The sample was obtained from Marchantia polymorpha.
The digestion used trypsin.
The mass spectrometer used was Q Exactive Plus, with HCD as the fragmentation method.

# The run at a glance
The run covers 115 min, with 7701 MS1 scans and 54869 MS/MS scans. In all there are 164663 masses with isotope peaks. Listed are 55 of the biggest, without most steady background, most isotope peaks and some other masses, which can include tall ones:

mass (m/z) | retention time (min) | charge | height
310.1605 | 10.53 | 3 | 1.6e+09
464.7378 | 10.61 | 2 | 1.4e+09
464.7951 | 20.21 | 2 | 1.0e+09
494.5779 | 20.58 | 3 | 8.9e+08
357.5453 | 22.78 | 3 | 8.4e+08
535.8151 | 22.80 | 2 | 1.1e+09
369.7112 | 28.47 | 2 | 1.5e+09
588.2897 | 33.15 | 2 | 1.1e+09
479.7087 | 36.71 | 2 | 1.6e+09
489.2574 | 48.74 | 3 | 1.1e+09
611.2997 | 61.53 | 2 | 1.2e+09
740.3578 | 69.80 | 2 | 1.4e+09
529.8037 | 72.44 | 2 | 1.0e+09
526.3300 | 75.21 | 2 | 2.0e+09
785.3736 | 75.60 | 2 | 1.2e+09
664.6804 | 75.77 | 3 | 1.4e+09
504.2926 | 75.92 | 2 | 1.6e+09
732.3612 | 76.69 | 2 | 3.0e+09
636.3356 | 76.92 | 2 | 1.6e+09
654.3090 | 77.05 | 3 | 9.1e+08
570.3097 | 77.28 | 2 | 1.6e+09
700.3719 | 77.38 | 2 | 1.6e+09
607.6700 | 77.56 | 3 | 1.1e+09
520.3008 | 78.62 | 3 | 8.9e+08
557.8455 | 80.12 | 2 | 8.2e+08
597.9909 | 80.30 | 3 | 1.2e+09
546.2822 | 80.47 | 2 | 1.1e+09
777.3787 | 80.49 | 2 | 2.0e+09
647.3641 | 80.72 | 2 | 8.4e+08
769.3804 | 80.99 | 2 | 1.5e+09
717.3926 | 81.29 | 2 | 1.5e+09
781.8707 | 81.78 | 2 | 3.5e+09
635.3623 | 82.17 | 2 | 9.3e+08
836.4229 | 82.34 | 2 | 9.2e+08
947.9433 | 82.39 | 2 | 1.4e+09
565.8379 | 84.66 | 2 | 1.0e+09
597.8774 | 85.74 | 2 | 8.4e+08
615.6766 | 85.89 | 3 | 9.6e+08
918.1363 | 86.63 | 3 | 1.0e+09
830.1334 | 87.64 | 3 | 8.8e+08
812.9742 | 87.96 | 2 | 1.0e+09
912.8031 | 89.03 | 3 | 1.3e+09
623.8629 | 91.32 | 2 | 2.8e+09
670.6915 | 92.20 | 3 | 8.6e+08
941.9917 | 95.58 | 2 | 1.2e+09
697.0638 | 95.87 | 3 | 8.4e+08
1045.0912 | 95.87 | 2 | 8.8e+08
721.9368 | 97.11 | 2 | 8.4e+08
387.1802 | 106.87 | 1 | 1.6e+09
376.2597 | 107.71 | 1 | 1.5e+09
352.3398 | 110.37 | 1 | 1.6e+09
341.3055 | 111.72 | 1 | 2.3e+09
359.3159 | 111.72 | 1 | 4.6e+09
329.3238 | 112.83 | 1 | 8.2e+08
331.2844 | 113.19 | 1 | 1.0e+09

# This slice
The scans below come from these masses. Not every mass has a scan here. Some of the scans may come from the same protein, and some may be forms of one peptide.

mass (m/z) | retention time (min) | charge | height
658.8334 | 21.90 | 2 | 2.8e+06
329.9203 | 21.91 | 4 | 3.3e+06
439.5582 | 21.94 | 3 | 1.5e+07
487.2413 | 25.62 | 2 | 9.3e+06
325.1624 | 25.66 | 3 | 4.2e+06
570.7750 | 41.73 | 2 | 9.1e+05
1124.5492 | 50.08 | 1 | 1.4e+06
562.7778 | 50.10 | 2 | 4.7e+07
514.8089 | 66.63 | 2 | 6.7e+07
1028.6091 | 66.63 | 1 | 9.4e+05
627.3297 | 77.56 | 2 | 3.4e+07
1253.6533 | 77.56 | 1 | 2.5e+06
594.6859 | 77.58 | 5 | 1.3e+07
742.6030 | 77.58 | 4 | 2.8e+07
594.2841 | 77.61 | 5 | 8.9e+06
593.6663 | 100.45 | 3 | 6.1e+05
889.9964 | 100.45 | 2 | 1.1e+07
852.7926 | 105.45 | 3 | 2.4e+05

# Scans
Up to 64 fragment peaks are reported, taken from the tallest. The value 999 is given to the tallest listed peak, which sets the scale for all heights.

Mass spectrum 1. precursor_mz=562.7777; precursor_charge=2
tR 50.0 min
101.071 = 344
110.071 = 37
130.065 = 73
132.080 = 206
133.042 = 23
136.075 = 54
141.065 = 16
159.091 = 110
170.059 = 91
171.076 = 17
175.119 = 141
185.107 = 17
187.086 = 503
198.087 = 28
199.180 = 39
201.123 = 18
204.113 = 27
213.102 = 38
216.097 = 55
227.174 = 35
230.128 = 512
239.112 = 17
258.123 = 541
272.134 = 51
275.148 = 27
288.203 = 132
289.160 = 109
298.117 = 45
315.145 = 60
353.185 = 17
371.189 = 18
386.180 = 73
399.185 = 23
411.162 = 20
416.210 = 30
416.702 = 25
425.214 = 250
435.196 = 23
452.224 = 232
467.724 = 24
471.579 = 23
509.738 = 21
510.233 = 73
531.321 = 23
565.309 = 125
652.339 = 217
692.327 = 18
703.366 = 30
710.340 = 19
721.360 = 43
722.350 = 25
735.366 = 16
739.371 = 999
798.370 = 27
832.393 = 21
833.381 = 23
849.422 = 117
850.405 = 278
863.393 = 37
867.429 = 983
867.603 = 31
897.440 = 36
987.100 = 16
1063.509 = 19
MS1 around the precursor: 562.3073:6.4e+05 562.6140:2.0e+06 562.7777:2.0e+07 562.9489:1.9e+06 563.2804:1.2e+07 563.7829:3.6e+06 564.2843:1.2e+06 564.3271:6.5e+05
Peak annotations: 175.12 -> y1 +R | 289.16 -> y2 +N | 452.22 -> y3 +Y | 565.31 -> y4 +L | 652.34 -> y5 +S | 739.37 -> y6 +S | 867.43 -> y7 +Q | 258.12 -> b2 +AW | 386.18 -> b3 +Q | 272.13 -> y2-NH3 | 435.20 -> y3-NH3 | 721.36 -> y6-H2O | 722.35 -> y6-NH3 | 849.42 -> y7-H2O | 850.41 -> y7-NH3 | 425.21 -> y7-H2O²⁺ | 230.13 -> a2 | 198.09 -> internal-QS-H2O | 201.12 -> internal-SL | 216.10 -> internal-QS | 315.15 -> internal-WQ | 416.21 -> internal-QSSL | 101.07 -> Imm-Q | 136.08 -> Imm-Y | 159.09 -> Imm-W
Plausible peptides: {"AWQSSLYNR": "99%"}
From: Uncharacterized protein (AXG93_3109s1020, A0A176VS93)

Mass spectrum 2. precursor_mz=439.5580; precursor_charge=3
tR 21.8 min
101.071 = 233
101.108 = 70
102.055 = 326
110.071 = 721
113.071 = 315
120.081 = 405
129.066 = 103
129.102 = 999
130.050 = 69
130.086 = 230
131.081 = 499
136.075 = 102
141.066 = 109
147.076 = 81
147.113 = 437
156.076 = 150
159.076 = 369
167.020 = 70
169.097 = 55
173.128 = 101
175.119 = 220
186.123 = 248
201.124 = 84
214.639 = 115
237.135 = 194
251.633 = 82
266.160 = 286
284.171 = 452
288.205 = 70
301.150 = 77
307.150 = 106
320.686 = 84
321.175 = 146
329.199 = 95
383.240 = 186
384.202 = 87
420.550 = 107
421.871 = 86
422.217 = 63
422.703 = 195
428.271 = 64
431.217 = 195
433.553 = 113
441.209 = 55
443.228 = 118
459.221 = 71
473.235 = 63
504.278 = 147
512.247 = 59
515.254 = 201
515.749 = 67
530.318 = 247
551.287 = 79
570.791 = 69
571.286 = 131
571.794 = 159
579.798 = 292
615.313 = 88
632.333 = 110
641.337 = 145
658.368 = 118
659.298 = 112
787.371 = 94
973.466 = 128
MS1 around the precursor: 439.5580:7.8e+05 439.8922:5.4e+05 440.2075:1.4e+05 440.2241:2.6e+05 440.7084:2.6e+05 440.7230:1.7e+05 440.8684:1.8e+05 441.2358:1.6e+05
Peak annotations: 147.11 -> y1 +K | 284.17 -> y2 +H | 383.24 -> y3 +V | 658.37 -> y5 +QF | 973.47 -> y8 +DAE | 551.29 -> y9²⁺ +K | 579.80 -> y10²⁺ +G | 420.55 -> y11³⁺ +T | 159.08 -> b2 +GT | 459.22 -> b5 +GKD | 659.30 -> b7 +AE | 129.10 -> y1-H2O | 130.09 -> y1-NH3 | 266.16 -> y2-H2O | 641.34 -> y5-NH3 | 321.18 -> y5-NH3²⁺ | 570.79 -> y10-H2O²⁺ | 571.29 -> y10-NH3²⁺ | 141.07 -> b2-H2O | 441.21 -> b5-H2O | 512.25 -> b6-H2O | 131.08 -> a2 | 433.55 -> precursor-H2O³⁺ | 186.12 -> internal-GK | 237.14 -> internal-VH | 301.15 -> internal-GKD | 384.20 -> internal-FVH | 101.07 -> Imm-Q | 101.11 -> Imm-K | 102.06 -> Imm-E | 110.07 -> Imm-H | 120.08 -> Imm-F
Plausible peptides: {"GTGKDAEQFVHK": "99%"}
From: Uncharacterized protein (AXG93_3109s1020, A0A176VS93)

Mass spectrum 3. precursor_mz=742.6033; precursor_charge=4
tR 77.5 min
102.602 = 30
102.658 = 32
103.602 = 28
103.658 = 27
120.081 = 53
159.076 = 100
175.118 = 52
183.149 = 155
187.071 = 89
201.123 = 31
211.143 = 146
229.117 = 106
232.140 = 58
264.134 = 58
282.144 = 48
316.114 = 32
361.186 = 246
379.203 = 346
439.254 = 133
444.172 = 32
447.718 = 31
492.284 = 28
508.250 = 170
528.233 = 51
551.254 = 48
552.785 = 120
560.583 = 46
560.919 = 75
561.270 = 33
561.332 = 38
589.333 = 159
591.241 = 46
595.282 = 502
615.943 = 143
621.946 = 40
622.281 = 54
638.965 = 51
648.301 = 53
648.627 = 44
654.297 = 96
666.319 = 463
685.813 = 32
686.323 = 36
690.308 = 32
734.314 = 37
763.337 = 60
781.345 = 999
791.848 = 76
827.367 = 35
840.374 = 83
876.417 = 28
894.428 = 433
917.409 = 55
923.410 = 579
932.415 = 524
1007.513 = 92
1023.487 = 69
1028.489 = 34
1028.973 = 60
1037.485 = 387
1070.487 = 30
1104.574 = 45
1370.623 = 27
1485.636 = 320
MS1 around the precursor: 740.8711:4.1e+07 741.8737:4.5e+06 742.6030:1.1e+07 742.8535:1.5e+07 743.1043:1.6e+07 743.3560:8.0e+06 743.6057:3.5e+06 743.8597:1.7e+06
Peak annotations: 175.12 -> y1 +R | 232.14 -> y2 +G | 508.25 -> y4 +EF | 595.28 -> y5 +S | 666.32 -> y6 +A | 781.35 -> y7 +D | 894.43 -> y8 +I | 447.72 -> y8²⁺ | 1007.51 -> y9 +L | 1104.57 -> y10 +P | 552.79 -> y10²⁺ | 187.07 -> b2 +DA | 316.11 -> b3 +E | 444.17 -> b4 +Q | 591.24 -> b5 +F | 690.31 -> b6 +V | 827.37 -> b7 +H | 1070.49 -> b9 +KD | 685.81 -> b11²⁺ +YH | 1485.64 -> b12 +D | 791.85 -> b13²⁺ +P | 528.23 -> b13³⁺ | 840.37 -> b14²⁺ +P | 560.58 -> b14³⁺ | 932.42 -> b16²⁺ +PS | 621.95 -> b16³⁺ | 654.30 -> b17³⁺ +P | 1037.49 -> b18²⁺ +L | 763.34 -> y7-H2O | 876.42 -> y8-H2O | 734.31 -> b12-H2O²⁺ | 923.41 -> b16-H2O²⁺ | 1028.97 -> b18-NH3²⁺ | 159.08 -> a2 | 183.15 -> internal-PL-CO | 201.12 -> internal-ID-CO | 211.14 -> internal-PL | 229.12 -> internal-ID | 264.13 -> internal-PPS-H2O | 282.14 -> internal-PPS | 439.25 -> internal-PLID | 492.28 -> internal-PPSPL | 589.33 -> internal-PPPSPL | 120.08 -> Imm-F | 560.92 -> b14³⁺ M+1 | 622.28 -> b16³⁺ M+1
Plausible peptides: {"DAEQFVHKDYHDPPPSPLIDASEFGR": "99%"}
From: Uncharacterized protein (AXG93_3109s1020, A0A176VS93)

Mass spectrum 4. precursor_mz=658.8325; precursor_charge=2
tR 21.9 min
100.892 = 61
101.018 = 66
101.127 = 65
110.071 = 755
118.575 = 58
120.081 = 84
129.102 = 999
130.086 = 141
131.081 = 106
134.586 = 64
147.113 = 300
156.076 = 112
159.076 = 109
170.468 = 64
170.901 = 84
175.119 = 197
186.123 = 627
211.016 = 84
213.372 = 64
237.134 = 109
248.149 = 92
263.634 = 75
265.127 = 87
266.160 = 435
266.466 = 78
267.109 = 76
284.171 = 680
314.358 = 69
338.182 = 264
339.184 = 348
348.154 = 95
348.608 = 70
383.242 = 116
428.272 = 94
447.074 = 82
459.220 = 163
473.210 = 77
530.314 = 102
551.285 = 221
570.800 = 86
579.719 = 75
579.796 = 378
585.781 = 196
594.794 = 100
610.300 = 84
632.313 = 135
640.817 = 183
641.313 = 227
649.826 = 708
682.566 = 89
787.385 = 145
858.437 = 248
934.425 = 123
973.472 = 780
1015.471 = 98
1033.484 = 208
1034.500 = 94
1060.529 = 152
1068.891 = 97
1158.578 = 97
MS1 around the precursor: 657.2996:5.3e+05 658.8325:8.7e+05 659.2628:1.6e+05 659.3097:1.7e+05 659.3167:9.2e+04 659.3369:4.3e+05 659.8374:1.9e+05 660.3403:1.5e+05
The same neutral mass as scan 2, in a different charge state and at about the same time. Shared peaks include scan 2's b2, b5, y1, y2, y3, y8, y9²⁺ and y10²⁺.
Peak annotations: 147.11 -> y1 +K | 284.17 -> y2 +H | 383.24 -> y3 +V | 530.31 -> y4 +F | 858.44 -> y7 +AEQ | 973.47 -> y8 +D | 551.29 -> y9²⁺ +K | 1158.58 -> y10 +G | 579.80 -> y10²⁺ | 159.08 -> b2 +GT | 459.22 -> b5 +GKD | 934.43 -> b9 | 1033.48 -> b10 +V | 585.78 -> b11²⁺ +H | 129.10 -> y1-H2O | 130.09 -> y1-NH3 | 266.16 -> y2-H2O | 570.80 -> y10-H2O²⁺ | 1015.47 -> b10-H2O | 131.08 -> a2 | 649.83 -> precursor-H2O²⁺ | 186.12 -> internal-GK | 237.13 -> internal-VH | 110.07 -> Imm-H | 120.08 -> Imm-F
Plausible peptides: {"GTGKDAEQFVHK": "99%"}
From: Uncharacterized protein (AXG93_3109s1020, A0A176VS93)

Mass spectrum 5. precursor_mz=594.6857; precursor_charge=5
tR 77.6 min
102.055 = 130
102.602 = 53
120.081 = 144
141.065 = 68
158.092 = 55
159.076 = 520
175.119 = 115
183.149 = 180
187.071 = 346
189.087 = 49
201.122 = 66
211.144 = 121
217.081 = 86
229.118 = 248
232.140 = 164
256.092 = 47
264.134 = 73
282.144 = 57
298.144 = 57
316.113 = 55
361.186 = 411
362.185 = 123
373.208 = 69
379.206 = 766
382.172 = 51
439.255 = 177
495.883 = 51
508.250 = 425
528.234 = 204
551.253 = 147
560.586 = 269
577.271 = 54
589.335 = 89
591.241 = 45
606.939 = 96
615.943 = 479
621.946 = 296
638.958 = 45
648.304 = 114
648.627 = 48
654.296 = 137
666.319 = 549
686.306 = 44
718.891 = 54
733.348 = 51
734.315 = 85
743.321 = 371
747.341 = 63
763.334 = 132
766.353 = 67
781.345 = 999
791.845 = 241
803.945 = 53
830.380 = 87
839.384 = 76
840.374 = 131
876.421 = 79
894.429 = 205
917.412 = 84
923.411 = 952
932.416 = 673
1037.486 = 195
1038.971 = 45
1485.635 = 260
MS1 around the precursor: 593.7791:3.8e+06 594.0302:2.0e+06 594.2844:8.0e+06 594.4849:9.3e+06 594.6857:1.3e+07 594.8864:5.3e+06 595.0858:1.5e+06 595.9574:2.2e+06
Peak annotations: 175.12 -> y1 +R | 232.14 -> y2 +G | 379.21 -> y3 +F | 508.25 -> y4 +E | 298.14 -> y5²⁺ +S | 666.32 -> y6 +A | 781.35 -> y7 +D | 894.43 -> y8 +I | 187.07 -> b2 +DA | 316.11 -> b3 +E | 591.24 -> b5 +QF | 1485.64 -> b12 | 743.32 -> b12²⁺ | 495.88 -> b12³⁺ | 791.85 -> b13²⁺ +P | 528.23 -> b13³⁺ | 840.37 -> b14²⁺ +P | 560.59 -> b14³⁺ | 932.42 -> b16²⁺ +PS | 621.95 -> b16³⁺ | 654.30 -> b17³⁺ +P | 1037.49 -> b18²⁺ +L | 158.09 -> y1-NH3 | 362.19 -> y3-NH3 | 577.27 -> y5-H2O | 648.30 -> y6-H2O | 763.33 -> y7-H2O | 382.17 -> y7-H2O²⁺ | 876.42 -> y8-H2O | 734.32 -> b12-H2O²⁺ | 923.41 -> b16-H2O²⁺ | 159.08 -> a2 | 183.15 -> internal-PL-CO | 189.09 -> internal-SE-CO | 201.12 -> internal-ID-CO | 211.14 -> internal-PL | 217.08 -> internal-SE | 229.12 -> internal-ID | 264.13 -> internal-PPS-H2O | 282.14 -> internal-PPS | 439.26 -> internal-PLID | 589.34 -> internal-PPPSPL | 102.06 -> Imm-E | 120.08 -> Imm-F
Plausible peptides: {"DAEQFVHKDYHDPPPSPLIDASEFGR selected as M+2": "99%"}
From: Uncharacterized protein (AXG93_3109s1020, A0A176VS93)

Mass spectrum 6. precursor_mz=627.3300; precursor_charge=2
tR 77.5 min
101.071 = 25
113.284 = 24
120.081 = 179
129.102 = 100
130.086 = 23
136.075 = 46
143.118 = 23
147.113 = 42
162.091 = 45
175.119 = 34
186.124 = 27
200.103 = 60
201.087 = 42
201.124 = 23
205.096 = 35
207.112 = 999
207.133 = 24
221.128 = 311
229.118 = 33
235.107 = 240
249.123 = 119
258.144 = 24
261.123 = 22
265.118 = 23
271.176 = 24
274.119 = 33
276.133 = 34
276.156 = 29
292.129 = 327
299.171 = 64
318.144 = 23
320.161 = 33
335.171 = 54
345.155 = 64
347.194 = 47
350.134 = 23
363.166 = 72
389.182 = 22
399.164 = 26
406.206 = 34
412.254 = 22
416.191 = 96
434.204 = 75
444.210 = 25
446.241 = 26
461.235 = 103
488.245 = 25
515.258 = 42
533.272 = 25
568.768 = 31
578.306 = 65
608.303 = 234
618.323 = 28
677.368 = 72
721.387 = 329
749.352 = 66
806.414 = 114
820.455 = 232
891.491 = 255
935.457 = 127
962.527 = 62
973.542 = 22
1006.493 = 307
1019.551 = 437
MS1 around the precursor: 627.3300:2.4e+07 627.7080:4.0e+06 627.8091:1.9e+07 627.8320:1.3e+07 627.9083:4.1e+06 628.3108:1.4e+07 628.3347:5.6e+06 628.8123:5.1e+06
Peak annotations: 147.11 -> y1 +K | 276.16 -> y2 +E | 347.19 -> y3 +A | 461.24 -> y4 +N | 608.30 -> y5 +F | 721.39 -> y6 +I | 820.46 -> y7 +V | 891.49 -> y8 +A | 962.53 -> y9 +A | 1019.55 -> y10 +G | 235.11 -> b2 +SF | 292.13 -> b3 +G | 363.17 -> b4 +A | 434.20 -> b5 +A | 533.27 -> b6 +V | 129.10 -> y1-H2O | 130.09 -> y1-NH3 | 258.14 -> y2-H2O | 444.21 -> y4-NH3 | 274.12 -> b3-H2O | 345.16 -> b4-H2O | 416.19 -> b5-H2O | 515.26 -> b6-H2O | 207.11 -> a2 | 335.17 -> a4 | 406.21 -> a5 | 618.32 -> precursor-H2O²⁺ | 200.10 -> internal-GAA | 201.09 -> internal-AE | 205.10 -> internal-FG | 276.13 -> internal-FGA | 299.17 -> internal-GAAV | 446.24 -> internal-IFNA | 120.08 -> Imm-F
Plausible peptides: {"SFGAAVIFNAEK": "99%"}
From: Uncharacterized protein (AXG93_3109s1020, A0A176VS93)

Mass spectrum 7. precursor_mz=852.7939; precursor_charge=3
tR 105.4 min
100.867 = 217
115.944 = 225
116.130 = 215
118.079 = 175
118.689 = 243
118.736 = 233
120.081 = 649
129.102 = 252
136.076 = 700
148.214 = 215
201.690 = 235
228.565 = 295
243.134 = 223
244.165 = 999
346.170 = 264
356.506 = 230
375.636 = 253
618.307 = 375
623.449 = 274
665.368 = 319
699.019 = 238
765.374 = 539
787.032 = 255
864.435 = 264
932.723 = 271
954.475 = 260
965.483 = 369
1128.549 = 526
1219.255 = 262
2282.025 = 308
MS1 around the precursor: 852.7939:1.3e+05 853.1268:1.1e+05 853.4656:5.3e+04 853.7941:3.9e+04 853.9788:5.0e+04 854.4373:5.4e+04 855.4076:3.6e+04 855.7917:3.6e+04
Peak annotations: 244.17 -> y2 +PK | 618.31 -> y6 | 765.37 -> y7 +F | 864.44 -> y8 +V | 965.48 -> y9 +T | 1128.55 -> y10 +Y | 129.10 -> y1-H2O | 243.13 -> internal-EI | 120.08 -> Imm-F | 136.08 -> Imm-Y
Plausible peptides: {"GTGLGAEIIGTFVLVYTVFSATDPK": "90%"}
From: Uncharacterized protein (AXG93_3109s1020, A0A176VS93)

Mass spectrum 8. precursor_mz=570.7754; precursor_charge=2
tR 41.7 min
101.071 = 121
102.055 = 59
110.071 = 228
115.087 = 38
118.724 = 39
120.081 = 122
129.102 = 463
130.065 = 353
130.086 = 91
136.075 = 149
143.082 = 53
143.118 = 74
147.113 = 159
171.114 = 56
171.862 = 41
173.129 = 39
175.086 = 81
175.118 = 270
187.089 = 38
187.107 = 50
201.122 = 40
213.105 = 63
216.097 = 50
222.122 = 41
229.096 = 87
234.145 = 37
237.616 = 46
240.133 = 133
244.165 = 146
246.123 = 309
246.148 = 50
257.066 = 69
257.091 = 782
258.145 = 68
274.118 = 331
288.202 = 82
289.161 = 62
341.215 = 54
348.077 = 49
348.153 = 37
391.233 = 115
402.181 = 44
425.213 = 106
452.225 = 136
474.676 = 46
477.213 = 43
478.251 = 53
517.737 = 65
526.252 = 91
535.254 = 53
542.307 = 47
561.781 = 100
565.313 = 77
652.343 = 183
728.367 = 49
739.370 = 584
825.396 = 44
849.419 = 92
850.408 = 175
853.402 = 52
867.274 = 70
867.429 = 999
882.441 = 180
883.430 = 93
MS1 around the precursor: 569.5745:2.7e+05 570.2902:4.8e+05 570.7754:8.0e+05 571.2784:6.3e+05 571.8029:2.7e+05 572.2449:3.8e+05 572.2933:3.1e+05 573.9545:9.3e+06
Relative to scan 1, the neutral mass is about 16.00 Da heavier. Shared peaks include scan 1's y1, y2, y3, y4, y5, y6 and y7. Moved by the same mass: that scan's b2 to 274.12, b3 to 402.18.
Peak annotations: 175.12 -> y1 +R | 289.16 -> y2 +N | 452.23 -> y3 +Y | 565.31 -> y4 +L | 652.34 -> y5 +S | 739.37 -> y6 +S | 867.43 -> y7 +Q | 535.25 -> y8²⁺ +W[Oxidation] | 274.12 -> b2 +AW[Oxidation] | 402.18 -> b3 +Q | 849.42 -> y7-H2O | 850.41 -> y7-NH3 | 425.21 -> y7-H2O²⁺ | 526.25 -> y8-H2O²⁺ | 246.12 -> a2 | 173.13 -> internal-SL-CO | 201.12 -> internal-SL | 216.10 -> internal-QS | 101.07 -> Imm-Q | 136.08 -> Imm-Y
Plausible peptides: {"AW[Oxidation]QSSLYNR": "90%"}
From: Uncharacterized protein (AXG93_3109s1020, A0A176VS93)

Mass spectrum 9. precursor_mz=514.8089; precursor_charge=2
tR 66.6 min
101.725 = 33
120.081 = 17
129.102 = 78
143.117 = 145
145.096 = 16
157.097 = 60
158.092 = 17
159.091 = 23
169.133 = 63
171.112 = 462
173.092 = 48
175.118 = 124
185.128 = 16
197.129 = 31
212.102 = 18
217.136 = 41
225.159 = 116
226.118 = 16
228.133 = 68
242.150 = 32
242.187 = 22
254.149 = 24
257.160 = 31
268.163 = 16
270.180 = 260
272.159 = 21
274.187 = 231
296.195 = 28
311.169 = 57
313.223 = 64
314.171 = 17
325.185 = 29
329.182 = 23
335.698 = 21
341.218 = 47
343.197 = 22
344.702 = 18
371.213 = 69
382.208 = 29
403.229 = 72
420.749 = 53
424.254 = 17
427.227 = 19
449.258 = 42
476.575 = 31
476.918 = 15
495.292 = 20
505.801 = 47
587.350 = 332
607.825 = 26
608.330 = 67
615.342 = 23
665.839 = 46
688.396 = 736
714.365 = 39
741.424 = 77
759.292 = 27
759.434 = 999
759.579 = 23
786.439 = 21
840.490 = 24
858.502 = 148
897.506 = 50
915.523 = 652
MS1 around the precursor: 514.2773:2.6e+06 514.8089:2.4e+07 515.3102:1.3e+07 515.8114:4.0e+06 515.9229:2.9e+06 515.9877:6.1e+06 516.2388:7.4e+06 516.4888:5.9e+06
Peak annotations: 175.12 -> y1 +R | 274.19 -> y2 +V | 403.23 -> y3 +E | 587.35 -> y5 +AL | 688.40 -> y6 +T | 344.70 -> y6²⁺ | 759.43 -> y7 +A | 858.50 -> y8 +V | 915.52 -> y9 +G | 171.11 -> b2 +IG | 270.18 -> b3 +V | 341.22 -> b4 +A | 158.09 -> y1-NH3 | 257.16 -> y2-NH3 | 335.70 -> y6-H2O²⁺ | 741.42 -> y7-H2O | 371.21 -> y7-H2O²⁺ | 840.49 -> y8-H2O | 420.75 -> y8-H2O²⁺ | 897.51 -> y9-H2O | 449.26 -> y9-H2O²⁺ | 424.25 -> b5-H2O | 495.29 -> b6-H2O | 143.12 -> a2 | 242.19 -> a3 | 313.22 -> a4 | 505.80 -> precursor-H2O²⁺ | 129.10 -> internal-GV-CO | 145.10 -> internal-AT-CO | 157.10 -> internal-GV | 173.09 -> internal-AT | 185.13 -> internal-AL | 228.13 -> internal-GVA | 254.15 -> internal-VAT-H2O | 272.16 -> internal-VAT | 314.17 -> internal-ALE | 329.18 -> internal-GVAT | 343.20 -> internal-VATA
Plausible peptides: {"IGVATALEVR": "99%"}
From: beta-glucosidase (Mp_1g11940, A0AAF6AP68)

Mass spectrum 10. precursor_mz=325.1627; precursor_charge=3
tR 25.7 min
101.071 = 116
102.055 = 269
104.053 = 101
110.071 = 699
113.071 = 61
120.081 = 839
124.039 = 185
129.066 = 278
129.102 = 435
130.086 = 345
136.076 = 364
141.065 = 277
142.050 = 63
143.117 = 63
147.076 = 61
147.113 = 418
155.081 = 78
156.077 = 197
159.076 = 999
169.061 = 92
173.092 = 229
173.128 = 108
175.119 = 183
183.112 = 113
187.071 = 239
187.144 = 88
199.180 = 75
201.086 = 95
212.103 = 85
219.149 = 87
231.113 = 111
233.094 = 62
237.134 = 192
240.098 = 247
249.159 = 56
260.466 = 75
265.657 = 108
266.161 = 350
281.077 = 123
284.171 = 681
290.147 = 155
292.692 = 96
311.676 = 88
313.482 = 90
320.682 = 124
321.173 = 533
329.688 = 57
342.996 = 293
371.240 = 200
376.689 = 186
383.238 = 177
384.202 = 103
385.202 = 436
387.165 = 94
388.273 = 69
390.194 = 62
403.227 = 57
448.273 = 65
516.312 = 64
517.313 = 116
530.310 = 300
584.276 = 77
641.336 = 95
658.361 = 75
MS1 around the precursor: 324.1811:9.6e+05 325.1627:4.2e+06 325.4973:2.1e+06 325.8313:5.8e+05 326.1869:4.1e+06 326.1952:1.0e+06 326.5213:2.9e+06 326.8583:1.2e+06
Against scan 4, this peptide measures about 343.18 Da lighter. Shared peaks include scan 4's y1, y2, y3 and y4.
Peak annotations: 147.11 -> y1 +K | 284.17 -> y2 +H | 383.24 -> y3 +V | 530.31 -> y4 +F | 265.66 -> y4²⁺ | 658.36 -> y5 +Q | 329.69 -> y5²⁺ | 187.07 -> b2 +DA | 129.10 -> y1-H2O | 130.09 -> y1-NH3 | 266.16 -> y2-H2O | 641.34 -> y5-NH3 | 321.17 -> y5-NH3²⁺ | 385.20 -> y6-H2O²⁺ | 169.06 -> b2-H2O | 159.08 -> a2 | 173.09 -> internal-AE-CO | 201.09 -> internal-AE | 237.13 -> internal-VH | 384.20 -> internal-FVH | 101.07 -> Imm-Q | 102.06 -> Imm-E | 110.07 -> Imm-H | 120.08 -> Imm-F
Plausible peptides: {"DAEQFVHK": "99%"}
From: Uncharacterized protein (AXG93_3109s1020, A0A176VS93)

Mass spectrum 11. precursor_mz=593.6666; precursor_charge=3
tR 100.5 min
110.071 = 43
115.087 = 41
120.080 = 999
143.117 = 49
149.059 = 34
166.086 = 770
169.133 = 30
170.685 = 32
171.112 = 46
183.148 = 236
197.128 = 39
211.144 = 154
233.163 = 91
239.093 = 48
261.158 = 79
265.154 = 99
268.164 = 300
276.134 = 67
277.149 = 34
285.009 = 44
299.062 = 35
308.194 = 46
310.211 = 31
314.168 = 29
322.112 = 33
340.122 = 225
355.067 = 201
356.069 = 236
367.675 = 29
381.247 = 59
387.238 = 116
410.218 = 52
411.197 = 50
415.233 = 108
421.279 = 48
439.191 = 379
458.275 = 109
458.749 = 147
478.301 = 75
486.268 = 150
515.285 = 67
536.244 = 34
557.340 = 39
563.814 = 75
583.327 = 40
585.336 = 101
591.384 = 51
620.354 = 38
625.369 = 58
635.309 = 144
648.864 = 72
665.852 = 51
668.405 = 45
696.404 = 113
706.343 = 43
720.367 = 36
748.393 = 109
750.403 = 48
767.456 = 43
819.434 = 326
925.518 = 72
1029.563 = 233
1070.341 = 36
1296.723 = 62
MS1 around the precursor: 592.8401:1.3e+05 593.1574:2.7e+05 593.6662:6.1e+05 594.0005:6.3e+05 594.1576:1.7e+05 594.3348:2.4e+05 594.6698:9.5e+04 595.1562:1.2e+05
Peak annotations: 166.09 -> y1 +F | 265.15 -> y2 +V | 750.40 -> y7 | 340.12 -> b3 +DSH | 439.19 -> b4 +V | 536.24 -> b5 +P | 635.31 -> b6 +V | 748.39 -> b7 +L | 819.43 -> b8 +A | 410.22 -> b8²⁺ | 458.75 -> b9²⁺ +P | 1029.56 -> b10 +L | 515.29 -> b10²⁺ | 563.81 -> b11²⁺ +P | 620.35 -> b12²⁺ +I | 1296.72 -> b13 +G | 648.86 -> b13²⁺ | 322.11 -> b3-H2O | 411.20 -> a4 | 143.12 -> internal-IG-CO | 169.13 -> internal-VP-CO | 171.11 -> internal-IG | 183.15 -> internal-PL-CO | 197.13 -> internal-VP | 211.14 -> internal-PL | 268.16 -> internal-PIG | 276.13 -> internal-GFA | 308.19 -> internal-PLP | 310.21 -> internal-PVL | 381.25 -> internal-PVLA | 415.23 -> internal-PIGF | 421.28 -> internal-PLPI | 478.30 -> internal-PVLAP | 486.27 -> internal-PIGFA | 585.34 -> internal-PIGFAV | 591.38 -> internal-PVLAPL | 625.37 -> internal-PLPIGF | 110.07 -> Imm-H | 120.08 -> Imm-F
Plausible peptides: {"DSHVPVLAPLPIGFAVF": "99%"}
From: Uncharacterized protein (AXG93_3109s1020, A0A176VS93)

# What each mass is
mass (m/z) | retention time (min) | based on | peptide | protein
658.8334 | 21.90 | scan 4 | GTGKDAEQFVHK | Uncharacterized protein (A0A176VS93)
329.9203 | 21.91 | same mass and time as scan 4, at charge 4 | GTGKDAEQFVHK | Uncharacterized protein (A0A176VS93)
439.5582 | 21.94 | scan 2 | GTGKDAEQFVHK | Uncharacterized protein (A0A176VS93)
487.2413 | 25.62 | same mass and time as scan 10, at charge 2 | DAEQFVHK | Uncharacterized protein (A0A176VS93)
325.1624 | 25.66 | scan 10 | DAEQFVHK | Uncharacterized protein (A0A176VS93)
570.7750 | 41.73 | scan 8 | AW[Oxidation]QSSLYNR | Uncharacterized protein (A0A176VS93)
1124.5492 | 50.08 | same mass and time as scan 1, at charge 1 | AWQSSLYNR | Uncharacterized protein (A0A176VS93)
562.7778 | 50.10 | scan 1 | AWQSSLYNR | Uncharacterized protein (A0A176VS93)
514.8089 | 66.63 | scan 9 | IGVATALEVR | beta-glucosidase (A0AAF6AP68)
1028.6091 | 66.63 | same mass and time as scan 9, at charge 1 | IGVATALEVR | beta-glucosidase (A0AAF6AP68)
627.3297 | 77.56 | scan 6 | SFGAAVIFNAEK | Uncharacterized protein (A0A176VS93)
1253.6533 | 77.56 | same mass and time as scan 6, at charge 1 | SFGAAVIFNAEK | Uncharacterized protein (A0A176VS93)
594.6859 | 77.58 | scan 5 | DAEQFVHKDYHDPPPSPLIDASEFGR selected as M+2 | Uncharacterized protein (A0A176VS93)
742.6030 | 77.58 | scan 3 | DAEQFVHKDYHDPPPSPLIDASEFGR | Uncharacterized protein (A0A176VS93)
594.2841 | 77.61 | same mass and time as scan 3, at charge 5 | DAEQFVHKDYHDPPPSPLIDASEFGR | Uncharacterized protein (A0A176VS93)
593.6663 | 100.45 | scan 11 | DSHVPVLAPLPIGFAVF | Uncharacterized protein (A0A176VS93)
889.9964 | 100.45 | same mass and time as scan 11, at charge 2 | DSHVPVLAPLPIGFAVF | Uncharacterized protein (A0A176VS93)
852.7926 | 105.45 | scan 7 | GTGLGAEIIGTFVLVYTVFSATDPK | Uncharacterized protein (A0A176VS93)

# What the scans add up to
- Scans 1, 2, 3, 4, 5, 6, 7, 8, 10 and 11: 7 peptides of Uncharacterized protein (AXG93_3109s1020, A0A176VS93). These scans cover residues 5-34, 215-223, 238-262, 267-283 and 302-313 of its 474 residues.